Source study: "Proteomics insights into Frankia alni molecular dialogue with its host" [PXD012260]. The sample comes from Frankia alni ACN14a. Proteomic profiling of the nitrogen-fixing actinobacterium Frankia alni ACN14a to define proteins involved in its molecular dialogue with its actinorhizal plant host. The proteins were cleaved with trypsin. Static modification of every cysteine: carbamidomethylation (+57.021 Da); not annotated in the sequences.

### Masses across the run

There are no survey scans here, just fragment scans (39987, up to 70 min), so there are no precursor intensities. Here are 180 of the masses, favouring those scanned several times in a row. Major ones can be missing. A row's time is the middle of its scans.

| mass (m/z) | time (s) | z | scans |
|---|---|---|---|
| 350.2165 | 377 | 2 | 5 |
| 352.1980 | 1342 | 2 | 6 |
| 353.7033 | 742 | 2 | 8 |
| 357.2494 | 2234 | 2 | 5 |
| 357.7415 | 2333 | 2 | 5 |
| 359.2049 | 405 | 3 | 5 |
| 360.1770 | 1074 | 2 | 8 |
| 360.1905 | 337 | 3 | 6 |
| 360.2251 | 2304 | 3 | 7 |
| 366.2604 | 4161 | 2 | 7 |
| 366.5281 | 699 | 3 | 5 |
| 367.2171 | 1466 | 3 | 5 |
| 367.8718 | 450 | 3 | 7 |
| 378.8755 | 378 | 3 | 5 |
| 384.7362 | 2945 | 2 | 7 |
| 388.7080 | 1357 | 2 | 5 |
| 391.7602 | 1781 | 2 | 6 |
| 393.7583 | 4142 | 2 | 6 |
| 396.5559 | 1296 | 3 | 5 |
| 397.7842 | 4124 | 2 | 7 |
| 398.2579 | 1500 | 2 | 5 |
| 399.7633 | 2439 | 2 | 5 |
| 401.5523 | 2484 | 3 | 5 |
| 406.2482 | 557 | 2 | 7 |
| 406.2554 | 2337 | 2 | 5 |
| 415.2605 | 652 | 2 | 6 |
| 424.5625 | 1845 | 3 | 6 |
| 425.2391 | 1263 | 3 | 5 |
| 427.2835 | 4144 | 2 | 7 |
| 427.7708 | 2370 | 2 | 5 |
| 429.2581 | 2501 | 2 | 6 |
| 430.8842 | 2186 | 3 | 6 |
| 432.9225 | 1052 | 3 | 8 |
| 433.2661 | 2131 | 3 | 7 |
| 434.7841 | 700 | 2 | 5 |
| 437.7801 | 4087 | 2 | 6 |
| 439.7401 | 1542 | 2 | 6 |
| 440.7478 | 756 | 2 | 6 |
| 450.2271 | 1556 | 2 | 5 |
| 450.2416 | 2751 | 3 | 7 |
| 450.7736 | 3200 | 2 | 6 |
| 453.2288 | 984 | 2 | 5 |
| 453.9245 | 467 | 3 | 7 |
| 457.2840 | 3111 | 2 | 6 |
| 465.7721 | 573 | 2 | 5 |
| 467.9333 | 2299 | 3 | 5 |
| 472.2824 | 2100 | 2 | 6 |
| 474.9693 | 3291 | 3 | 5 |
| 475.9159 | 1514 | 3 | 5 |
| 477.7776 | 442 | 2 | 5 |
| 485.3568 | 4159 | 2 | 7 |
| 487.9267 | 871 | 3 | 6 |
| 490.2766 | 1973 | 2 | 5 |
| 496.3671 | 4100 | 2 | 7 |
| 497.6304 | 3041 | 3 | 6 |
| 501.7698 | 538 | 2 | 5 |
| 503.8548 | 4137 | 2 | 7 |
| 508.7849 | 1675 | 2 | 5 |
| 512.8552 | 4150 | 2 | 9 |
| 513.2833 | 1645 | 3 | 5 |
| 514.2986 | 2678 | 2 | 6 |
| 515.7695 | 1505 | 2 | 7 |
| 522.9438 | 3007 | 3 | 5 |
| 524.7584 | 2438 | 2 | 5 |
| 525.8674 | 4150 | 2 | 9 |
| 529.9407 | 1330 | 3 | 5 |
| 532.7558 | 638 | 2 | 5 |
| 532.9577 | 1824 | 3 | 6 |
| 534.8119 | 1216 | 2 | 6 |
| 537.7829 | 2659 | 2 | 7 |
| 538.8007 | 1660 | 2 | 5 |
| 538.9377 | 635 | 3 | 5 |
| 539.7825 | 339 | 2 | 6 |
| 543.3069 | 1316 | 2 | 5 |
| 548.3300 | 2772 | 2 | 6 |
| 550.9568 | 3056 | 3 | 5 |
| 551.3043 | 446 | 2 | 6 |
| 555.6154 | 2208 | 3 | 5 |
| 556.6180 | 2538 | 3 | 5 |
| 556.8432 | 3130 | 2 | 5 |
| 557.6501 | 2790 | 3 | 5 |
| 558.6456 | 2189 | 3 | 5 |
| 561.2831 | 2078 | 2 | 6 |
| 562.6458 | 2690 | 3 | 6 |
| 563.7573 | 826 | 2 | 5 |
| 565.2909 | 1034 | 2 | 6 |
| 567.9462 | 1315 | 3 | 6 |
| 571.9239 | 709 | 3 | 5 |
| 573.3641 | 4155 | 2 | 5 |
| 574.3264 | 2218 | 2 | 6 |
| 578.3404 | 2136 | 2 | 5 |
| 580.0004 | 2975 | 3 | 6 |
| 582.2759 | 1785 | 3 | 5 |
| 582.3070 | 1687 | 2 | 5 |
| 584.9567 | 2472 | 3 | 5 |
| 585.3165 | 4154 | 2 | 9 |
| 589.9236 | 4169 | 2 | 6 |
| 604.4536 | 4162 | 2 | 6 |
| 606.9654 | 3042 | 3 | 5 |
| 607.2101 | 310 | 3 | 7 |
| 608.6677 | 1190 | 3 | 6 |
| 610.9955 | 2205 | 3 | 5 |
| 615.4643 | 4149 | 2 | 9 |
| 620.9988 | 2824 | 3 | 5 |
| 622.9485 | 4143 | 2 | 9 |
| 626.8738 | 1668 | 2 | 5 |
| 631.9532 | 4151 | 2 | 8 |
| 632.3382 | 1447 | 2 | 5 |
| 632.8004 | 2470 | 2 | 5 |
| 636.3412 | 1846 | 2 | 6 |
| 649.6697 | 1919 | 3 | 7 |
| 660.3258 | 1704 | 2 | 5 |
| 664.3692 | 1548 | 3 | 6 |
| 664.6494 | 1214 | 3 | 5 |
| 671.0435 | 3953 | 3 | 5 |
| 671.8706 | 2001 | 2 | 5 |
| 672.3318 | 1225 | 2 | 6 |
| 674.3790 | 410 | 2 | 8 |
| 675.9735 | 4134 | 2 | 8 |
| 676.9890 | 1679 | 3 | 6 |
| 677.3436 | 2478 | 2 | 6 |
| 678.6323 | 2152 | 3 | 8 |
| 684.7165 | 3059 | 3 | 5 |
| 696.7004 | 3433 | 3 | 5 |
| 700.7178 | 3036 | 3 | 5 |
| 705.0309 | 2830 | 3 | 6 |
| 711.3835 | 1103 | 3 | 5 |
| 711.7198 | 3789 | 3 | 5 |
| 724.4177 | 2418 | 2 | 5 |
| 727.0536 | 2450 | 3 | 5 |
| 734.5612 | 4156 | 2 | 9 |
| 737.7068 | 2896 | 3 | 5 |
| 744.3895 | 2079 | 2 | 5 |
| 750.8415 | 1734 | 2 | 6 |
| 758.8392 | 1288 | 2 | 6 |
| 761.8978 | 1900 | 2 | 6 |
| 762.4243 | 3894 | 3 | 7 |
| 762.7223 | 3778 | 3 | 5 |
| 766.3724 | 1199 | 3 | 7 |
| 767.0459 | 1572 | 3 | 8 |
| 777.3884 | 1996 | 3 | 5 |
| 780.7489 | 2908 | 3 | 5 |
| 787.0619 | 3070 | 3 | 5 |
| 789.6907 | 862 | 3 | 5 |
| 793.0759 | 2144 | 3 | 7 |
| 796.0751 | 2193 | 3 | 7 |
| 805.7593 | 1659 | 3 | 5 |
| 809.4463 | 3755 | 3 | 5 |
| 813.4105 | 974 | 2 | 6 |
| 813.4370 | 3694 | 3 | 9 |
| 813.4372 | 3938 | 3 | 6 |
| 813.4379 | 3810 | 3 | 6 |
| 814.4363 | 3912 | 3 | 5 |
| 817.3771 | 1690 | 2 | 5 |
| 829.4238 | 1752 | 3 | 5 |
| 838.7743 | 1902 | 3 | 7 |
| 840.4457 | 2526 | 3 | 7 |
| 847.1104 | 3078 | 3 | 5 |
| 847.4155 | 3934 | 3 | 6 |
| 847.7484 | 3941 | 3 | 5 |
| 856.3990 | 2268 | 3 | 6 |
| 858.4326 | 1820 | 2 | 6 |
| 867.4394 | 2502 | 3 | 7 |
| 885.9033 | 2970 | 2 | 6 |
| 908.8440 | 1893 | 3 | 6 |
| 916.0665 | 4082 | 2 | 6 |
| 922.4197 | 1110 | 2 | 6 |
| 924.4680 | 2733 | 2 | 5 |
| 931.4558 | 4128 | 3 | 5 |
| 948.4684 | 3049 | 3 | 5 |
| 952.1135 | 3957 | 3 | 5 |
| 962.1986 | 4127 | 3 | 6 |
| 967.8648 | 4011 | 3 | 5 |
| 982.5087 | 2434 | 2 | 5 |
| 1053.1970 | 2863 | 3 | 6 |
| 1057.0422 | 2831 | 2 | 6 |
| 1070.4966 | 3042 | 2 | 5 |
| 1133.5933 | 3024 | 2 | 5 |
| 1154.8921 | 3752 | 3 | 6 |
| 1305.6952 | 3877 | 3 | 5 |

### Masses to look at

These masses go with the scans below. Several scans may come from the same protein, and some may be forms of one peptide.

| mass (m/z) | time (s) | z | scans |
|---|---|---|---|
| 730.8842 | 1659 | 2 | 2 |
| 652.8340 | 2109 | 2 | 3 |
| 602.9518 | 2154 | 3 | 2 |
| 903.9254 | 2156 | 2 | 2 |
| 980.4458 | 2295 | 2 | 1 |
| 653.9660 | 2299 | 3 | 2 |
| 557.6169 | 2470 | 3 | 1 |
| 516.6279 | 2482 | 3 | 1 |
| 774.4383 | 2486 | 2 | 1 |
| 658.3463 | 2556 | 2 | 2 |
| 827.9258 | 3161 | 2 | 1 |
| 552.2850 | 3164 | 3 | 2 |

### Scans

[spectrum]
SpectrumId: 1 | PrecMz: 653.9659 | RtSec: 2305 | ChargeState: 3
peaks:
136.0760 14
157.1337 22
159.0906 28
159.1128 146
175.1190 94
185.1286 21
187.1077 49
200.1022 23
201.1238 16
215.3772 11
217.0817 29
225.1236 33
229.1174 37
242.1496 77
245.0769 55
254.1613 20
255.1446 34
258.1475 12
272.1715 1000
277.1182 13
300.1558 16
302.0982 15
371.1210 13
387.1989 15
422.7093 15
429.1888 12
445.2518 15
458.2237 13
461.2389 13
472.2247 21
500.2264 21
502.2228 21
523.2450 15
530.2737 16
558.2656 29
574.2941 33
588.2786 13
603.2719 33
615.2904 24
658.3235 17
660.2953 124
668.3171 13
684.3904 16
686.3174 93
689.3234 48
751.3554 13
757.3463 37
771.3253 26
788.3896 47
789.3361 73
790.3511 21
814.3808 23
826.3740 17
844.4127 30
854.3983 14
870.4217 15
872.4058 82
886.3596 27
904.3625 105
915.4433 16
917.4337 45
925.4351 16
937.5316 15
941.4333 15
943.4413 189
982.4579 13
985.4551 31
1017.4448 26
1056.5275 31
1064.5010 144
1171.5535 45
Potential peptides:
1) SVAYHGAWALDEGTDDPR 99%
Assigned peaks:
136.0760,imm Y
157.1337,int(AL-CO)
159.0906,imm W
159.1128,a2
175.1190,y1
185.1286,int(AL)
187.1077,b2
201.1238,int(LD-CO)
217.0817,int(TD)
229.1174,int(LD)
245.0769,int(DE)
254.1613,y2-H2O
255.1446,y2-NH3
258.1475,b3
272.1715,y2
300.1558,int(ALD)
302.0982,int(DEG)
387.1989,y3
429.1888,int(AYHG)
472.2247,b9^2+
500.2264,y9-H2O^2+
502.2228,y4
530.2737,a5
558.2656,b5
603.2719,y5
615.2904,b6
660.2953,y6
668.3171,b7-H2O
771.3253,y7-H2O
789.3361,y7
844.4127,a8
854.3983,b8-H2O
872.4058,b8
886.3596,y8-H2O
904.3625,y8
915.4433,a9
925.4351,b9-H2O
943.4413,b9
1017.4448,y9
1056.5275,b10
1171.5535,b11
Further peaks fit a co-eluting peptide: LQFEVDEAQAR/2 at m/z 653.32, with b2 242.1496, y4 445.2518, y5 574.2941, y6 689.3234, y7 788.3896, y8 917.4337, y9 1064.5010

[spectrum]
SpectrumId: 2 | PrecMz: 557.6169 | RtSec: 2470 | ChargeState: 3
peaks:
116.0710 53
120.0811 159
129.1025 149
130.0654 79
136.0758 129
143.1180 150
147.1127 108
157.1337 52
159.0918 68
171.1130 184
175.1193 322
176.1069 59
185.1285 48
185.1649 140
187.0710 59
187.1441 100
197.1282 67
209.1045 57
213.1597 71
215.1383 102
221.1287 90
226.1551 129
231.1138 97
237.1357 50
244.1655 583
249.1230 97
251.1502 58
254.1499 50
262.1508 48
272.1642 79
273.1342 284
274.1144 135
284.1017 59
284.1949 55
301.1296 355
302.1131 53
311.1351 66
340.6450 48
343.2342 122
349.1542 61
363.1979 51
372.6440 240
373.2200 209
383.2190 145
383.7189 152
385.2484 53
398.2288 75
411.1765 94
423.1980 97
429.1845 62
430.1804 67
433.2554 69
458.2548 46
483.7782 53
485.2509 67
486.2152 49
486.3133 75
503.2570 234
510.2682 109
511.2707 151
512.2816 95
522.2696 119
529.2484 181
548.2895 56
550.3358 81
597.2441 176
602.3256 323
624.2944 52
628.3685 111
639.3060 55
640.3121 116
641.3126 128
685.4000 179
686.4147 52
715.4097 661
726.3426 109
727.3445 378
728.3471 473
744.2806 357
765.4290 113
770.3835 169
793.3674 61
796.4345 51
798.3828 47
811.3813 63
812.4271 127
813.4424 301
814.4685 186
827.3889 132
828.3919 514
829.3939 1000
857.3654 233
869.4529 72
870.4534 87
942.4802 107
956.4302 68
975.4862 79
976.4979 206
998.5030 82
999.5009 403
Potential peptides:
1) HLCADM(ox)LVLVEQAR 99%
Assigned peaks:
175.1193,y1
251.1502,b2
372.6440,b6^2+
411.1765,b3
429.1845,b7^2+
485.2509,y4-H2O
503.2570,y4
597.2441,b5
602.3256,y5
640.3121,b11-H2O^2+
715.4097,y6
744.2806,b6
793.3674,b7-CH4SO
857.3654,b7
956.4302,b8

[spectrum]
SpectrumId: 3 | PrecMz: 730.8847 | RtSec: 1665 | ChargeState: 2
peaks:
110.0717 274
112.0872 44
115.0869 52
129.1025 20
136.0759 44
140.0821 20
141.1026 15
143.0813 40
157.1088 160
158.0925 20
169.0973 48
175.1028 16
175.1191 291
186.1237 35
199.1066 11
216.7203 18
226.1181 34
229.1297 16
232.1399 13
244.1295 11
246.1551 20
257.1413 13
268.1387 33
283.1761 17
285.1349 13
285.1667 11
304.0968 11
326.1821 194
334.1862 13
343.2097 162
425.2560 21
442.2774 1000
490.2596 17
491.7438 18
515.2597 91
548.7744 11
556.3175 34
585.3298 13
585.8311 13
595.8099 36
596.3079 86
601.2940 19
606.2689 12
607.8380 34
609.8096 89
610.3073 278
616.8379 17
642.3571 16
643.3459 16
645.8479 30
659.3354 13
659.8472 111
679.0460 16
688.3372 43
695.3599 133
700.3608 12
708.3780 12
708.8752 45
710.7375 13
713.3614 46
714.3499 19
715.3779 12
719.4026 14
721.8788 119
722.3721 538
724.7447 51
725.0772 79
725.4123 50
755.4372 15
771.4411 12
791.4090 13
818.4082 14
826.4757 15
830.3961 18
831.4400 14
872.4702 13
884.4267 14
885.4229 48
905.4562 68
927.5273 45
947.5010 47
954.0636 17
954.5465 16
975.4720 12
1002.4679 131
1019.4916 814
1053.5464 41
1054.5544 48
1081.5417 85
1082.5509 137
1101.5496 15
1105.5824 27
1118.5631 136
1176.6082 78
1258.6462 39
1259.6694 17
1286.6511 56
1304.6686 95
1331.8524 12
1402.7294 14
Potential peptides:
1) RQATVSFNDVPAR 99%
Assigned peaks:
112.0872,imm R-NH3
141.1026,int(PA-CO)
157.1088,y1-H2O
158.0925,y1-NH3
169.0973,int(PA)
175.1191,y1
229.1297,y2-NH3
246.1551,y2
268.1387,b2-NH3
285.1667,b2
326.1821,y3-NH3
343.2097,y3
425.2560,y4-NH3
442.2774,y4
556.3175,b5
643.3459,b6
721.8788,prec-H2O^2+
722.3721,prec-NH3^2+
818.4082,y7
905.4562,y8
1002.4679,b9-NH3
1019.4916,b9
1101.5496,b10-NH3
1105.5824,y10
1118.5631,b10
1176.6082,y11
1286.6511,b12
1304.6686,y12

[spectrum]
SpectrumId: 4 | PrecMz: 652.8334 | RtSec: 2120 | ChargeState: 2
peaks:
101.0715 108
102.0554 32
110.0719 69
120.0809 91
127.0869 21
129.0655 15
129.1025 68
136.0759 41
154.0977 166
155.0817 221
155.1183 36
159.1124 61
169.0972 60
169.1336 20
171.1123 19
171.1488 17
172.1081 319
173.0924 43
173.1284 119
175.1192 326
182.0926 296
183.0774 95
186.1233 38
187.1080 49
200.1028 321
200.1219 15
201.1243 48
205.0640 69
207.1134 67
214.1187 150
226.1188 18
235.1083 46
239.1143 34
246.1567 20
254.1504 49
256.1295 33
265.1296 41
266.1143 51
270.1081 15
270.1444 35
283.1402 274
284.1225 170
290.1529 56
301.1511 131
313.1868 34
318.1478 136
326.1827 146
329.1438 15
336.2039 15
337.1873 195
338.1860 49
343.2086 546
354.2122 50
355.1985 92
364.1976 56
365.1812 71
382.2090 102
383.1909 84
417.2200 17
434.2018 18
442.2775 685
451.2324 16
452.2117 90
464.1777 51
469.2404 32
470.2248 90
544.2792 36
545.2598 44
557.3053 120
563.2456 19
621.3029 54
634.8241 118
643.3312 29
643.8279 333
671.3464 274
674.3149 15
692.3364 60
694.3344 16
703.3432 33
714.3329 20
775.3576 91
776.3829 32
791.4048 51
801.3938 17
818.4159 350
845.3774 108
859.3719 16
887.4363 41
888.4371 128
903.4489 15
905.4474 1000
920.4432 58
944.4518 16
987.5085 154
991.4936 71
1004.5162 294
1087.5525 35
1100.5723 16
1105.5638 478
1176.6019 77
Compared with scan 3, the neutral mass is about 156.10 Da lighter. The peaks in common include scan 3's y1, y2, y3, y4, y7, y8, y10 and y11.
Potential peptides:
1) QATVSFNDVPAR 99%
Assigned peaks:
101.0715,a1
120.0809,imm F
155.0817,int(AT-H2O)
159.1124,int(VS-CO)
169.0972,int(PA)
172.1081,a2
173.0924,int(AT)
173.1284,int(TV-CO)
175.1192,y1
182.0926,b2-H2O
183.0774,b2-NH3
187.1080,int(VS)
200.1028,b2
201.1243,int(TV)
207.1134,int(SF-CO)
235.1083,int(SF)
246.1567,y2
283.1402,b3-H2O
284.1225,b3-NH3
301.1511,b3
326.1827,y3-NH3
329.1438,int(NDV)
343.2086,y3
382.2090,b4-H2O
383.1909,b4-NH3
442.2775,y4
464.1777,int(SFND)
469.2404,b5-H2O
470.2248,b5-NH3
544.2792,y10-H2O^2+
557.3053,y5
643.8279,prec-H2O^2+
671.3464,y6
801.3938,y7-NH3
818.4159,y7
845.3774,b8-H2O
887.4363,y8-H2O
905.4474,y8
944.4518,b9-H2O
1004.5162,y9
1087.5525,y10-H2O
1105.5638,y10
1176.6019,y11

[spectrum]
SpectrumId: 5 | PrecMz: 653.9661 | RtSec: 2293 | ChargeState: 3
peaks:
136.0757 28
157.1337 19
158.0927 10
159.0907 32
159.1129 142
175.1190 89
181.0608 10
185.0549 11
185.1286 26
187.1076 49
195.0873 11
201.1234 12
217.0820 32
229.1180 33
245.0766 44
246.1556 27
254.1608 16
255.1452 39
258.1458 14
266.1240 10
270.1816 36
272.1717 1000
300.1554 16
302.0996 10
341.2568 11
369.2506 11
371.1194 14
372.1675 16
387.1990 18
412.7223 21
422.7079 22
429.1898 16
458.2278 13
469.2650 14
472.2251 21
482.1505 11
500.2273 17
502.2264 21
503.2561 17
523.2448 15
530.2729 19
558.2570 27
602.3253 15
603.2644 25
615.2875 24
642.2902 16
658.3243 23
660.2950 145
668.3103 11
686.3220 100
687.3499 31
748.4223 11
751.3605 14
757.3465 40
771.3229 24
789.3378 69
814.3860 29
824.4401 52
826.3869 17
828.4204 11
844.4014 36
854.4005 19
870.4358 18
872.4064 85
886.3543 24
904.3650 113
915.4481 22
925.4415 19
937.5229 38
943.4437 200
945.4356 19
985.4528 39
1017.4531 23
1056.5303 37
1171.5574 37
The same precursor as scan 1 and at about the same time. Recurring here: scan 1's y1, y2, y3, y4, y6, y7, y8 and y9.
Potential peptides:
1) SVAYHGAWALDEGTDDPR 99%
Assigned peaks:
136.0757,imm Y
157.1337,int(AL-CO)
158.0927,y1-NH3
159.0907,imm W
159.1129,a2
175.1190,y1
185.1286,int(AL)
187.1076,b2
195.0873,int(HG)
201.1234,int(LD-CO)
217.0820,int(TD)
229.1180,int(LD)
245.0766,int(DE)
254.1608,y2-H2O
255.1452,y2-NH3
258.1458,b3
266.1240,int(HGA)
272.1717,y2
300.1554,int(ALD)
302.0996,int(DEG)
372.1675,int(AYH)
387.1990,y3
429.1898,int(AYHG)
472.2251,b9^2+
500.2273,y9-H2O^2+
502.2264,y4
615.2875,b6
642.2902,y6-H2O
660.2950,y6
668.3103,b7-H2O
686.3220,b7
771.3229,y7-H2O
789.3378,y7
854.4005,b8-H2O
872.4064,b8
886.3543,y8-H2O
904.3650,y8
915.4481,a9
943.4437,b9
1017.4531,y9
1056.5303,b10
1171.5574,b11
Further peaks fit a co-eluting peptide: VGLVLHELAAQR/2 at m/z 653.39, with b3 270.1816, b4 369.2506, y7 824.4401, y8 937.5229

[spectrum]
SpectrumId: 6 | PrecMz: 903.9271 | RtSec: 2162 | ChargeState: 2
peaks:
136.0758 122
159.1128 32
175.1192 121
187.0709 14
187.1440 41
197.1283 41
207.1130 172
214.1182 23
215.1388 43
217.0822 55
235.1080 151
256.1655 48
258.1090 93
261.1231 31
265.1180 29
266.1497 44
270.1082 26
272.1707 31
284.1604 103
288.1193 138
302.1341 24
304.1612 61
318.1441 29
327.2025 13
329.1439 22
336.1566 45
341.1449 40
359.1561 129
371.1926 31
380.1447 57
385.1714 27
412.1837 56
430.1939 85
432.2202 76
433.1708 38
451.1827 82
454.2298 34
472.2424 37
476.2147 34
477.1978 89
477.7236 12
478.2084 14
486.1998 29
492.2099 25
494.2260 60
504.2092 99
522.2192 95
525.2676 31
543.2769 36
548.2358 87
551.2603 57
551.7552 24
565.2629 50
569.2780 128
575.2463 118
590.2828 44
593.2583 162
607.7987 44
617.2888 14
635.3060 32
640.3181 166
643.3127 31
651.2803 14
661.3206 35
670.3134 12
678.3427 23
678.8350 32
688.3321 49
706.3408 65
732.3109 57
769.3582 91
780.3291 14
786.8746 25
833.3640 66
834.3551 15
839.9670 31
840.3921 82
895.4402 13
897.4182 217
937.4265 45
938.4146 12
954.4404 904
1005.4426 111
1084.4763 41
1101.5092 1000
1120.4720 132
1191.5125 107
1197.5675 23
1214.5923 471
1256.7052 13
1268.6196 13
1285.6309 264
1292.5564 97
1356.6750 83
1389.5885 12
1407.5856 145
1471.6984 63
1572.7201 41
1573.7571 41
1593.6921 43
Potential peptides:
1) AYTDAALFGGAEAHQER 99%
Assigned peaks:
136.0758,imm Y
175.1192,y1
187.0709,int(DA)
207.1130,a2
217.0822,int(TD)
235.1080,b2
256.1655,int(AAL)
258.1090,int(QE)
265.1180,int(YT)
270.1082,int(TDA-H2O)
288.1193,int(TDA)
304.1612,y2
318.1441,b3-H2O
329.1439,int(GAEA)
336.1566,b3
359.1561,int(TDAA)
371.1926,int(DAAL)
380.1447,int(YTD)
432.2202,y3
433.1708,b4-H2O
451.1827,b4
477.7236,y9^2+
494.2260,a5
504.2092,b5-H2O
522.2192,b5
551.2603,y10^2+
565.2629,a6
569.2780,y4
575.2463,b6-H2O
593.2583,b6
607.7987,y11^2+
640.3181,y5
643.3127,y12^2+
678.3427,a7
678.8350,y13^2+
688.3321,b7-H2O
706.3408,b7
769.3582,y6
786.8746,y15^2+
840.3921,y7
897.4182,y8
954.4404,y9
1084.4763,y10-NH3
1101.5092,y10
1197.5675,y11-NH3
1214.5923,y11
1285.6309,y12
1356.6750,y13
1471.6984,y14

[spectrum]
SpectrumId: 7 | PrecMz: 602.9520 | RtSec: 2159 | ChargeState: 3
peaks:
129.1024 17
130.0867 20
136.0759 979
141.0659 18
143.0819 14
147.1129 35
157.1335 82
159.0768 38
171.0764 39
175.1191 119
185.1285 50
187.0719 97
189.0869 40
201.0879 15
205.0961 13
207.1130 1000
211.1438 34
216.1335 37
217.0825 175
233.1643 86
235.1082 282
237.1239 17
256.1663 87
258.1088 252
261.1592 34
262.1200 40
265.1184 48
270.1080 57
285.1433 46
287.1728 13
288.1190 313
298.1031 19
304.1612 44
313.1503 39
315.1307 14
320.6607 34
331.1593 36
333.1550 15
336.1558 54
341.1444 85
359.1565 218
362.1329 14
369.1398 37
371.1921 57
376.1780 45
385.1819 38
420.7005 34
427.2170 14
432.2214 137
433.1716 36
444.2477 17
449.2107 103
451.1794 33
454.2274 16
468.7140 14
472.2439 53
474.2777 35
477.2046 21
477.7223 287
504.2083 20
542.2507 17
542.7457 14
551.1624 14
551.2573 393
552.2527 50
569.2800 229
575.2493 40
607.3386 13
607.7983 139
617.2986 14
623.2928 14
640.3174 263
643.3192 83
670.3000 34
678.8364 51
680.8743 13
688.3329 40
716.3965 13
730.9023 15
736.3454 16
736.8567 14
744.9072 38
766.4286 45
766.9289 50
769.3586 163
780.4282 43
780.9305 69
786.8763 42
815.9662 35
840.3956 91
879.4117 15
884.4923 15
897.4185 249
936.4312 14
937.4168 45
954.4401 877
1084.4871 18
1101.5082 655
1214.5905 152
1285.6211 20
The same neutral mass as scan 6, in a different charge state and at about the same time. Recurring here: that scan's y10, y10^2+, y11, y11^2+, y12, y12^2+, y13^2+ and y15^2+.
Potential peptides:
1) AYTDAALFGGAEAHQER 99%
Assigned peaks:
136.0759,imm Y
143.0819,int(AA)
157.1335,int(AL-CO)
159.0768,int(DA-CO)
175.1191,y1
185.1285,int(AL)
187.0719,int(DA)
189.0869,int(TD-CO)
201.0879,int(AE)
205.0961,int(FG)
207.1130,a2
217.0825,int(TD)
233.1643,int(LF-CO)
235.1082,b2
237.1239,int(YT-CO)
256.1663,int(AAL)
258.1088,int(QE)
261.1592,int(LF)
262.1200,int(FGG)
265.1184,int(YT)
270.1080,int(TDA-H2O)
285.1433,y4^2+
288.1190,int(TDA)
304.1612,y2
315.1307,int(GGAE)
320.6607,y5^2+
333.1550,int(FGGA)
336.1558,b3
359.1565,int(TDAA)
371.1921,int(DAAL)
376.1780,y6-H2O^2+
385.1819,y6^2+
420.7005,y7^2+
432.2214,y3
433.1716,b4-H2O
449.2107,y8^2+
451.1794,b4
468.7140,y9-H2O^2+
477.7223,y9^2+
504.2083,b5-H2O
542.2507,y10-H2O^2+
542.7457,y10-NH3^2+
551.2573,y10^2+
552.2527,y4-NH3
569.2800,y4
575.2493,b6-H2O
607.7983,y11^2+
623.2928,y5-NH3
640.3174,y5
643.3192,y12^2+
678.8364,y13^2+
688.3329,b7-H2O
736.3454,y14^2+
769.3586,y6
786.8763,y15^2+
840.3956,y7
879.4117,y8-H2O
897.4185,y8
936.4312,y9-H2O
937.4168,y9-NH3
954.4401,y9
1084.4871,y10-NH3
1101.5082,y10
1214.5905,y11
1285.6211,y12

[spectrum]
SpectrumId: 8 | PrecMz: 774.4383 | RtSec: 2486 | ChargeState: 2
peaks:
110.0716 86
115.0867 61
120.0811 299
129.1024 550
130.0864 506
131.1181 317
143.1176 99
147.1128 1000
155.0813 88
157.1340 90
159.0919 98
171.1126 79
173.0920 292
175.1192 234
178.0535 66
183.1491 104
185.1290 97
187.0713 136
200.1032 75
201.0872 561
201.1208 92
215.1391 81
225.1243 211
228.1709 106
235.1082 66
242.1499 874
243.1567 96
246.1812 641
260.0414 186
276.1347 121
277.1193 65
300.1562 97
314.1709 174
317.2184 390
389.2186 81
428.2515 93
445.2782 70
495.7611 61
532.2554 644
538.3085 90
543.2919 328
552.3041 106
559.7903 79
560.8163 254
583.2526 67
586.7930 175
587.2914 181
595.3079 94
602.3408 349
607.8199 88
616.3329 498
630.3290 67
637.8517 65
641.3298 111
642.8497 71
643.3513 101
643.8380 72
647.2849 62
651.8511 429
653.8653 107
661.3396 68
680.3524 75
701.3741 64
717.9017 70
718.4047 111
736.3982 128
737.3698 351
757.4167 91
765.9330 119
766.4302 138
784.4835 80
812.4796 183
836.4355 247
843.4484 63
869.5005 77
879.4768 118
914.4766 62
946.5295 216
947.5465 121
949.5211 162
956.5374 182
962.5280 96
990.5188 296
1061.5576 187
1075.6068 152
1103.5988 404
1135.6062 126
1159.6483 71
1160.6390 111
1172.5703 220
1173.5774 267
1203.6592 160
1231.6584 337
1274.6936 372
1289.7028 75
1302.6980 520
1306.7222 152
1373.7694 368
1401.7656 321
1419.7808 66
Potential peptides:
1) LQFGRPIGSFQAVK 99%
Assigned peaks:
120.0811,imm F
129.1024,y1-H2O
130.0864,y1-NH3
143.1176,int(IG-CO)
147.1128,y1
171.1126,int(IG)
200.1032,int(QA)
225.1243,b2-NH3
228.1709,y2-H2O
235.1082,int(SF)
242.1499,b2
246.1812,y2
276.1347,int(QF)
317.2184,y3
389.2186,b3
428.2515,y4-NH3
445.2782,y4
552.3041,b10^2+
602.3408,b5
607.8199,b11-NH3^2+
616.3329,b11^2+
630.3290,int(PIGSFQ)
642.8497,b12-H2O^2+
643.3513,b12-H2O^2+ isotope
651.8511,b12^2+
653.8653,y12^2+
717.9017,y13^2+
718.4047,y13^2+ isotope
736.3982,y7
784.4835,a7
812.4796,b7
869.5005,b8
946.5295,y9
956.5374,b9
1075.6068,a10
1103.5988,b10
1159.6483,y11
1203.6592,a11
1231.6584,b11
1274.6936,a12
1289.7028,y12-NH3
1302.6980,b12
1306.7222,y12
1373.7694,a13
1401.7656,b13

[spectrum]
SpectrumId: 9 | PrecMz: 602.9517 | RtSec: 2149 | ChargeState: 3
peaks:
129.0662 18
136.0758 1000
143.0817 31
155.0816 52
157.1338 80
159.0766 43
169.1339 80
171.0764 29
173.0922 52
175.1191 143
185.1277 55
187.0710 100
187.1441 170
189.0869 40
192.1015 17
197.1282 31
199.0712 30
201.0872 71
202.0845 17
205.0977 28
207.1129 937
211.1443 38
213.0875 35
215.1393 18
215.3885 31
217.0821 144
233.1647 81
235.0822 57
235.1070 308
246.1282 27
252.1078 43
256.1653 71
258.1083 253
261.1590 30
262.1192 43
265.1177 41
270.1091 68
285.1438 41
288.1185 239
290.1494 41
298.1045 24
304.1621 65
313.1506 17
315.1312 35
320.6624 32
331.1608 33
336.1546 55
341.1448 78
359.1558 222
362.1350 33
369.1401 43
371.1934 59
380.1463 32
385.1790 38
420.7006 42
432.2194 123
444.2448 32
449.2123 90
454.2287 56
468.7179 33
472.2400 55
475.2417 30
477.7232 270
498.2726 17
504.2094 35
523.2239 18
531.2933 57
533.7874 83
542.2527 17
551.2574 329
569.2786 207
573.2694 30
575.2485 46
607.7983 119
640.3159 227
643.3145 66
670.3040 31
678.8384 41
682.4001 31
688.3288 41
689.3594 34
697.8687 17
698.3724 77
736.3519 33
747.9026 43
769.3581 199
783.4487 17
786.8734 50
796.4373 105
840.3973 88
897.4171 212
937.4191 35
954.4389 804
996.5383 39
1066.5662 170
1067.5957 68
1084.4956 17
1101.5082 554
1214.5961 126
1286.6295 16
Same precursor as scan 7 and at about the same time. Shared peaks include scan 7's y10, y10^2+, y11, y11^2+, y12^2+, y13^2+, y14^2+ and y15^2+.
Potential peptides:
1) AYTDAALFGGAEAHQER 99%
Assigned peaks:
129.0662,int(GA)
136.0758,imm Y
143.0817,int(AA)
157.1338,int(AL-CO)
159.0766,int(DA-CO)
173.0922,int(AE-CO)
175.1191,y1
185.1277,int(AL)
187.0710,int(DA)
189.0869,int(TD-CO)
199.0712,int(TD-H2O)
201.0872,int(AE)
205.0977,int(FG)
207.1129,a2
217.0821,int(TD)
233.1647,int(LF-CO)
235.1070,b2
256.1653,int(AAL)
258.1083,int(QE)
261.1590,int(LF)
262.1192,int(FGG)
265.1177,int(YT)
270.1091,int(TDA-H2O)
285.1438,y4^2+
288.1185,int(TDA)
304.1621,y2
315.1312,int(GGAE)
320.6624,y5^2+
336.1546,b3
359.1558,int(TDAA)
362.1350,int(YTD-H2O)
371.1934,int(DAAL)
380.1463,int(YTD)
385.1790,y6^2+
420.7006,y7^2+
432.2194,y3
449.2123,y8^2+
468.7179,y9-H2O^2+
477.7232,y9^2+
504.2094,b5-H2O
542.2527,y10-H2O^2+
551.2574,y10^2+
569.2786,y4
575.2485,b6-H2O
607.7983,y11^2+
640.3159,y5
643.3145,y12^2+
678.8384,y13^2+
736.3519,y14^2+
769.3581,y6
786.8734,y15^2+
840.3973,y7
897.4171,y8
937.4191,y9-NH3
954.4389,y9
1101.5082,y10
1214.5961,y11

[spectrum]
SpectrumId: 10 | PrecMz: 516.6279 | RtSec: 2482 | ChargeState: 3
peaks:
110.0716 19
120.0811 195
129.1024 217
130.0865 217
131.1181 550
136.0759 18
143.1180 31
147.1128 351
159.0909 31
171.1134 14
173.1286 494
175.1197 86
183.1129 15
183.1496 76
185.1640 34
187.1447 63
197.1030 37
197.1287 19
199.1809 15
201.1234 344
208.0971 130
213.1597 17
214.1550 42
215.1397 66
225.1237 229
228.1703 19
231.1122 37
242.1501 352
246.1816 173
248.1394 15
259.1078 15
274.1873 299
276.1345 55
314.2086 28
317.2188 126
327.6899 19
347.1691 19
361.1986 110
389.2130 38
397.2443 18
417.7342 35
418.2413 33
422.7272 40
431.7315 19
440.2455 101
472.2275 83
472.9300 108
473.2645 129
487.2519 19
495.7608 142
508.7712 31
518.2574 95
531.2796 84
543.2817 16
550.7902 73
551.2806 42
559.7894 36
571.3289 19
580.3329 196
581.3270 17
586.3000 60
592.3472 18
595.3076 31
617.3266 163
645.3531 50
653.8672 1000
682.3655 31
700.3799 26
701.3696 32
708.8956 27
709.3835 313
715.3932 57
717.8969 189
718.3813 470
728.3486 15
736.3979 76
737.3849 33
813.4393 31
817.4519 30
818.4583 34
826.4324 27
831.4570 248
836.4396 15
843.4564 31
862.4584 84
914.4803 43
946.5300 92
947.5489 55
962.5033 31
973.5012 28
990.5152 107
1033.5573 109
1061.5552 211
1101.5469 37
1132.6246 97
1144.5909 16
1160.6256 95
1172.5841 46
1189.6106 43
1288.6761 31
The same neutral mass as scan 8, in a different charge state and at about the same time. Recurring here: scan 8's b2, y1, y2, y3, y7, y9, y12^2+ and y13^2+.
Potential peptides:
1) LQFGRPIGSFQAVK 99%
Assigned peaks:
120.0811,imm F
129.1024,y1-H2O
130.0865,y1-NH3
143.1180,int(IG-CO)
147.1128,y1
171.1134,int(IG)
214.1550,a2
225.1237,b2-NH3
228.1703,y2-H2O
242.1501,b2
246.1816,y2
248.1394,int(QF-CO)
276.1345,int(QF)
317.2188,y3
347.1691,int(FQA)
361.1986,int(FGR)
571.3289,y11-H2O^2+
580.3329,y11^2+
592.3472,y5
645.3531,y12-NH3^2+
653.8672,y12^2+
682.3655,b6-NH3
708.8956,y13-H2O^2+
709.3835,y13-NH3^2+
717.8969,y13^2+
718.3813,y7-H2O
736.3979,y7
946.5300,y9

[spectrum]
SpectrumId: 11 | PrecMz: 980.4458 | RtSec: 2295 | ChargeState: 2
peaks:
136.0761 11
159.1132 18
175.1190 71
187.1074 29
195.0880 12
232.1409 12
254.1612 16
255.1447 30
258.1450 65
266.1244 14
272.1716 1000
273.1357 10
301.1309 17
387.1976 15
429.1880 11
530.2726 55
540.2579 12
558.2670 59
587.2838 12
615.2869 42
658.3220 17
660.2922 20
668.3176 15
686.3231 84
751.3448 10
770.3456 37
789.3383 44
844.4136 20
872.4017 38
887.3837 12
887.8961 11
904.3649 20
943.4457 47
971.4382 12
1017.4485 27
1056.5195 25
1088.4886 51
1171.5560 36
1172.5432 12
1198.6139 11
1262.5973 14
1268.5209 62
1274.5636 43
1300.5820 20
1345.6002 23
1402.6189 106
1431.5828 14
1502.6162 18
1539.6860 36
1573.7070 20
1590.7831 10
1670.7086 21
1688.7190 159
The same neutral mass as scan 5, in a different charge state and at about the same time. Shared peaks include scan 5's b11, y1, y2, y3, y6, y7, y8 and y9.
Potential peptides:
1) SVAYHGAWALDEGTDDPR 99%
Assigned peaks:
136.0761,imm Y
159.1132,a2
175.1190,y1
187.1074,b2
195.0880,int(HG)
254.1612,y2-H2O
255.1447,y2-NH3
258.1450,b3
266.1244,int(HGA)
272.1716,y2
273.1357,int(YH-CO)
301.1309,int(YH)
387.1976,y3
429.1880,int(AYHG)
530.2726,a5
540.2579,b5-H2O
558.2670,b5
615.2869,b6
660.2922,y6
668.3176,b7-H2O
686.3231,b7
770.3456,y14^2+
789.3383,y7
844.4136,a8
872.4017,b8
887.3837,y16^2+
904.3649,y8
943.4457,b9
971.4382,prec-H2O^2+
1017.4485,y9
1056.5195,b10
1088.4886,y10
1171.5560,b11
1274.5636,y11
1300.5820,b12
1345.6002,y12
1402.6189,y13
1539.6860,y14
1573.7070,b15
1670.7086,b16-H2O
1688.7190,b16

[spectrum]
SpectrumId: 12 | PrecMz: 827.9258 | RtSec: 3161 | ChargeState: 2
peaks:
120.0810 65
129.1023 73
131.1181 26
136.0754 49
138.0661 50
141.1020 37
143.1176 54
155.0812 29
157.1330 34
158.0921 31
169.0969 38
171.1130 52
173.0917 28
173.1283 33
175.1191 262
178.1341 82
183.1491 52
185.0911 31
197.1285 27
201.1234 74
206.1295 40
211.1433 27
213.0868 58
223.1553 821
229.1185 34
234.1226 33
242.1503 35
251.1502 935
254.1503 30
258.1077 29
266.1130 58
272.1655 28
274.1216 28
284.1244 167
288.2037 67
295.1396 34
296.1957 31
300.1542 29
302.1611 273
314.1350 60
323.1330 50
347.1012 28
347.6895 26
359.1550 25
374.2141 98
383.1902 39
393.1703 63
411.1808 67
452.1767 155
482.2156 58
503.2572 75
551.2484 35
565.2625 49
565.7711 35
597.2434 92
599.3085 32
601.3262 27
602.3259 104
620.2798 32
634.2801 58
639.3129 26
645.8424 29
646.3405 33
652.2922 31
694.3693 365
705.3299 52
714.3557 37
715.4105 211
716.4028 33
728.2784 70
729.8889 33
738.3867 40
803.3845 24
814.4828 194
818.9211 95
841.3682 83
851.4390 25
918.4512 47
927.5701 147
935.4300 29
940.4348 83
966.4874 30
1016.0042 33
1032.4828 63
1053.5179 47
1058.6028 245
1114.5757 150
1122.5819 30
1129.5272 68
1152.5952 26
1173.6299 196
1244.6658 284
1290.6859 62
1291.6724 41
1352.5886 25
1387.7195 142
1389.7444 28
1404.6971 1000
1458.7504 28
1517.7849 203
Against scan 2, the neutral mass is about 15.99 Da lighter. Shared peaks include scan 2's b2, b3, b5, y1, y4, y5 and y6. Shifted by that mass: that scan's b6 to 728.2784, b7 to 841.3682, b8 to 940.4348.
Potential peptides:
1) HLCADMLVLVEQAR 99%
Assigned peaks:
158.0921,y1-NH3
175.1191,y1
201.1234,int(VE-CO)
223.1553,a2
229.1185,int(VE)
251.1502,b2
258.1077,int(EQ)
274.1216,int(LC)
347.1012,int(CAD)
374.2141,y3
383.1902,a3
393.1703,b3-H2O
411.1808,b3
482.2156,b4
503.2572,y4
597.2434,b5
602.3259,y5
715.4105,y6
728.2784,b6
814.4828,y7
818.9211,prec-H2O^2+
841.3682,b7
927.5701,y8
940.4348,b8
1053.5179,b9
1058.6028,y9
1152.5952,b10
1173.6299,y10
1244.6658,y11
1404.6971,y12
1517.7849,y13

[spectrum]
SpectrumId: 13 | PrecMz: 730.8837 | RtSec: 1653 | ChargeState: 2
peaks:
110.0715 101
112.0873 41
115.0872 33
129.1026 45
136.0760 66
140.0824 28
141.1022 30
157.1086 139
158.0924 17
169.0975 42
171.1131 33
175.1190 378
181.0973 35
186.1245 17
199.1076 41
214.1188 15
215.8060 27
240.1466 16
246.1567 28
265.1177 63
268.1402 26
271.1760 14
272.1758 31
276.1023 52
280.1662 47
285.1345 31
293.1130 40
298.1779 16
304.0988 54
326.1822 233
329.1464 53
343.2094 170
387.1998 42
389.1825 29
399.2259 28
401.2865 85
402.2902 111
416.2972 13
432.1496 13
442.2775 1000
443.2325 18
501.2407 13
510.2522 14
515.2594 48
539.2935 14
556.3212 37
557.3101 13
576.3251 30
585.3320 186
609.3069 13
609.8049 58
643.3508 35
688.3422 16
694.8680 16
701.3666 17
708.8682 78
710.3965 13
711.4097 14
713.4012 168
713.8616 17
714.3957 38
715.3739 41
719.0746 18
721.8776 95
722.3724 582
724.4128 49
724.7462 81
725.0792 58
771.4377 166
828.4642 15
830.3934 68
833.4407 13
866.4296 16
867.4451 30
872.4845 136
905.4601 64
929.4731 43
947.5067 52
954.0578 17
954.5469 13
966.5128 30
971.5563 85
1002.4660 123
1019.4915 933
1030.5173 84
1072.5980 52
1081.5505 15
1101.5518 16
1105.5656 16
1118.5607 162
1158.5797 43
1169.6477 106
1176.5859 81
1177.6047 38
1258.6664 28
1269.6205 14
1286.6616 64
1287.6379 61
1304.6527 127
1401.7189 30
Same precursor as scan 3 and at about the same time. Recurring here: scan 3's b10, b12, y1, y2, y3, y4, y10 and y12.
Potential peptides:
1) RQATVSFNDVPAR 99%
Assigned peaks:
112.0873,imm R-NH3
141.1022,int(PA-CO)
157.1086,y1-H2O
158.0924,y1-NH3
169.0975,int(PA)
175.1190,y1
246.1567,y2
268.1402,b2-NH3
326.1822,y3-NH3
329.1464,int(NDV)
343.2094,y3
387.1998,b7-NH3^2+
442.2775,y4
501.2407,b9-H2O^2+
510.2522,b9^2+
539.2935,b5-NH3
556.3212,b5
557.3101,y5
643.3508,b6
721.8776,prec-H2O^2+
722.3724,prec-NH3^2+
1002.4660,b9-NH3
1019.4915,b9
1105.5656,y10
1118.5607,b10
1269.6205,b12-NH3
1286.6616,b12
1287.6379,y12-NH3
1304.6527,y12

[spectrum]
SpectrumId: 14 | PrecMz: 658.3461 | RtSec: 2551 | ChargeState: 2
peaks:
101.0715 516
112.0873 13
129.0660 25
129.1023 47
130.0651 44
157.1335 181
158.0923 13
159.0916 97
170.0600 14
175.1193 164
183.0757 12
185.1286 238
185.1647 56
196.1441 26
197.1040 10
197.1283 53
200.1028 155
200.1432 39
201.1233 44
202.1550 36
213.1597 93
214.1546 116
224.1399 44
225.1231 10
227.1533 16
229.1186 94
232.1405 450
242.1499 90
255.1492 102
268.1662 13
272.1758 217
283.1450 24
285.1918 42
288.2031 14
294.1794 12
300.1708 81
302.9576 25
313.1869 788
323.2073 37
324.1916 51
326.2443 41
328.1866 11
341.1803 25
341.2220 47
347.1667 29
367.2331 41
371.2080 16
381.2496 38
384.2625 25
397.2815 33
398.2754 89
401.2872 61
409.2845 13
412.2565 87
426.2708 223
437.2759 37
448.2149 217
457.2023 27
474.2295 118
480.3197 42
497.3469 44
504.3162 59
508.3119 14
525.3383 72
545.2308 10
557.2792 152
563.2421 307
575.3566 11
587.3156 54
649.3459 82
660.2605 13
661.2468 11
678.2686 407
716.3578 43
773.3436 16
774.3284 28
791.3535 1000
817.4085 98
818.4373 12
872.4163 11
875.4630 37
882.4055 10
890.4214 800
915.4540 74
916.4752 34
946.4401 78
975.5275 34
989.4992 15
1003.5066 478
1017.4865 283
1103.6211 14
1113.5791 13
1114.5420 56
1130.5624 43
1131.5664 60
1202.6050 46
Potential peptides:
1) LAQLVLDDTDGR 99%
Assigned peaks:
101.0715,imm Q
112.0873,imm R-NH3
157.1335,a2
158.0923,y1-NH3
175.1193,y1
185.1286,b2
185.1647,int(LV-CO)
200.1028,int(AQ)
201.1233,int(LD-CO)
213.1597,int(LV)
214.1546,int(QL-CO)
229.1186,int(LD)
232.1405,y2
242.1499,int(QL)
285.1918,a3
313.1869,b3
326.2443,int(LVL)
328.1866,int(VLD)
347.1667,y3
398.2754,a4
412.2565,int(AQLV)
426.2708,b4
448.2149,y4
497.3469,a5
508.3119,b5-NH3
525.3383,b5
545.2308,y5-H2O
557.2792,y10-H2O^2+
563.2421,y5
649.3459,prec-H2O^2+
660.2605,y6-H2O
661.2468,y6-NH3
678.2686,y6
773.3436,y7-H2O
774.3284,y7-NH3
791.3535,y7
872.4163,y8-H2O
890.4214,y8
1003.5066,y9
1114.5420,y10-NH3
1131.5664,y10
1202.6050,y11

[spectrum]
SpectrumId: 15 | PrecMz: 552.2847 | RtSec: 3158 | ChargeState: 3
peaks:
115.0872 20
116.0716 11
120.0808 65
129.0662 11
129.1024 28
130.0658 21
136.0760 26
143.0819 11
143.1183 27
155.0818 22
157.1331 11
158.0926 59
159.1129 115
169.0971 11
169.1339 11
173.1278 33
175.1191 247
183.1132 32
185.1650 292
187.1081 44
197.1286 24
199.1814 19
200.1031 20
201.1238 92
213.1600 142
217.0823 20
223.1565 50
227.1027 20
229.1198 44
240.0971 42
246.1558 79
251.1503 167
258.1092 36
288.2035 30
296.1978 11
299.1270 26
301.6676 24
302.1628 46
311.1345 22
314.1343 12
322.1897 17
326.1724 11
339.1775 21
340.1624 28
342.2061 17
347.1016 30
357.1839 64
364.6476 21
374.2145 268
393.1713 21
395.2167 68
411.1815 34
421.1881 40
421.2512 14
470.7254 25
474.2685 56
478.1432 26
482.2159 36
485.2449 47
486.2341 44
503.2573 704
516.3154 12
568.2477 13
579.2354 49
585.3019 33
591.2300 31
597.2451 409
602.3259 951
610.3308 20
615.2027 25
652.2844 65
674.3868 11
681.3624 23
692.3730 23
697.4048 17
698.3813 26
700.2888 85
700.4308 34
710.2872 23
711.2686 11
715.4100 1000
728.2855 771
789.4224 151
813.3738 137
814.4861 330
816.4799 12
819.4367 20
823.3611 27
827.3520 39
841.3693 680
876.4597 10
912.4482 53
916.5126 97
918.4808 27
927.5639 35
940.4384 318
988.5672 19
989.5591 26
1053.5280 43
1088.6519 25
Same neutral mass as scan 12, in a different charge state and at about the same time. Shared peaks include that scan's b9, y1, y3, y4, y5, y6, y7 and y8.
Potential peptides:
1) HLCADMLVLVEQAR 99%
Assigned peaks:
158.0926,y1-NH3
175.1191,y1
185.1650,int(LV-CO)
200.1031,int(QA)
201.1238,int(VE-CO)
213.1600,int(LV)
223.1565,a2
229.1198,int(VE)
240.0971,int(EQ-H2O)
246.1558,y2
251.1503,b2
258.1092,int(EQ)
299.1270,b5^2+
301.6676,y5^2+
347.1016,int(CAD)
364.6476,b6^2+
374.2145,y3
393.1713,b3-H2O
411.1815,b3
421.1881,b7^2+
470.7254,b8^2+
478.1432,int(CADM)
482.2159,b4
485.2449,y4-H2O
486.2341,y4-NH3
503.2573,y4
579.2354,b5-H2O
585.3019,y5-NH3
597.2451,b5
602.3259,y5
697.4048,y6-H2O
698.3813,y6-NH3
700.2888,a6
715.4100,y6
728.2855,b6
813.3738,a7
814.4861,y7
823.3611,b7-H2O
841.3693,b7
912.4482,a8
927.5639,y8
940.4384,b8
1053.5280,b9

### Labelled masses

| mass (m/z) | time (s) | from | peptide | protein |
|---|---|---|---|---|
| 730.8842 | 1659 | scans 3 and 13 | RQATVSFNDVPAR | Acyl-CoA dehydrogenase (Q0RTP3) |
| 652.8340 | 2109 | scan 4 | QATVSFNDVPAR | Acyl-CoA dehydrogenase (Q0RTP3) |
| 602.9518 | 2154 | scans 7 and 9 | AYTDAALFGGAEAHQER | Acyl-CoA dehydrogenase (Q0RTP3) |
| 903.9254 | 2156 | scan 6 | AYTDAALFGGAEAHQER | Acyl-CoA dehydrogenase (Q0RTP3) |
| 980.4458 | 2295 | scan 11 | SVAYHGAWALDEGTDDPR | Acyl-CoA dehydrogenase (Q0RTP3) |
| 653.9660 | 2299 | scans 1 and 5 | SVAYHGAWALDEGTDDPR | Acyl-CoA dehydrogenase (Q0RTP3) |
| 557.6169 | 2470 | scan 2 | HLCADM(ox)LVLVEQAR | Acyl-CoA dehydrogenase (Q0RTP3) |
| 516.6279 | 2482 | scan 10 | LQFGRPIGSFQAVK | Acyl-CoA dehydrogenase (Q0RTP3) |
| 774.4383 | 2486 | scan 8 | LQFGRPIGSFQAVK | Acyl-CoA dehydrogenase (Q0RTP3) |
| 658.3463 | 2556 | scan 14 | LAQLVLDDTDGR | Acyl-CoA dehydrogenase (Q0RTP3) |
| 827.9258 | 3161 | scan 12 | HLCADMLVLVEQAR | Acyl-CoA dehydrogenase (Q0RTP3) |
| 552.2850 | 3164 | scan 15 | HLCADMLVLVEQAR | Acyl-CoA dehydrogenase (Q0RTP3) |

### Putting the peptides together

- Scans 1, 2, 3, 4, 5, 6, 7, 8, 9, 10, 11, 12, 13, 14 and 15: 7 peptides of Acyl-CoA dehydrogenase (FRAAL0379, Q0RTP3). These scans cover residues 252-264, 310-355 and 398-426 of its 426 residues.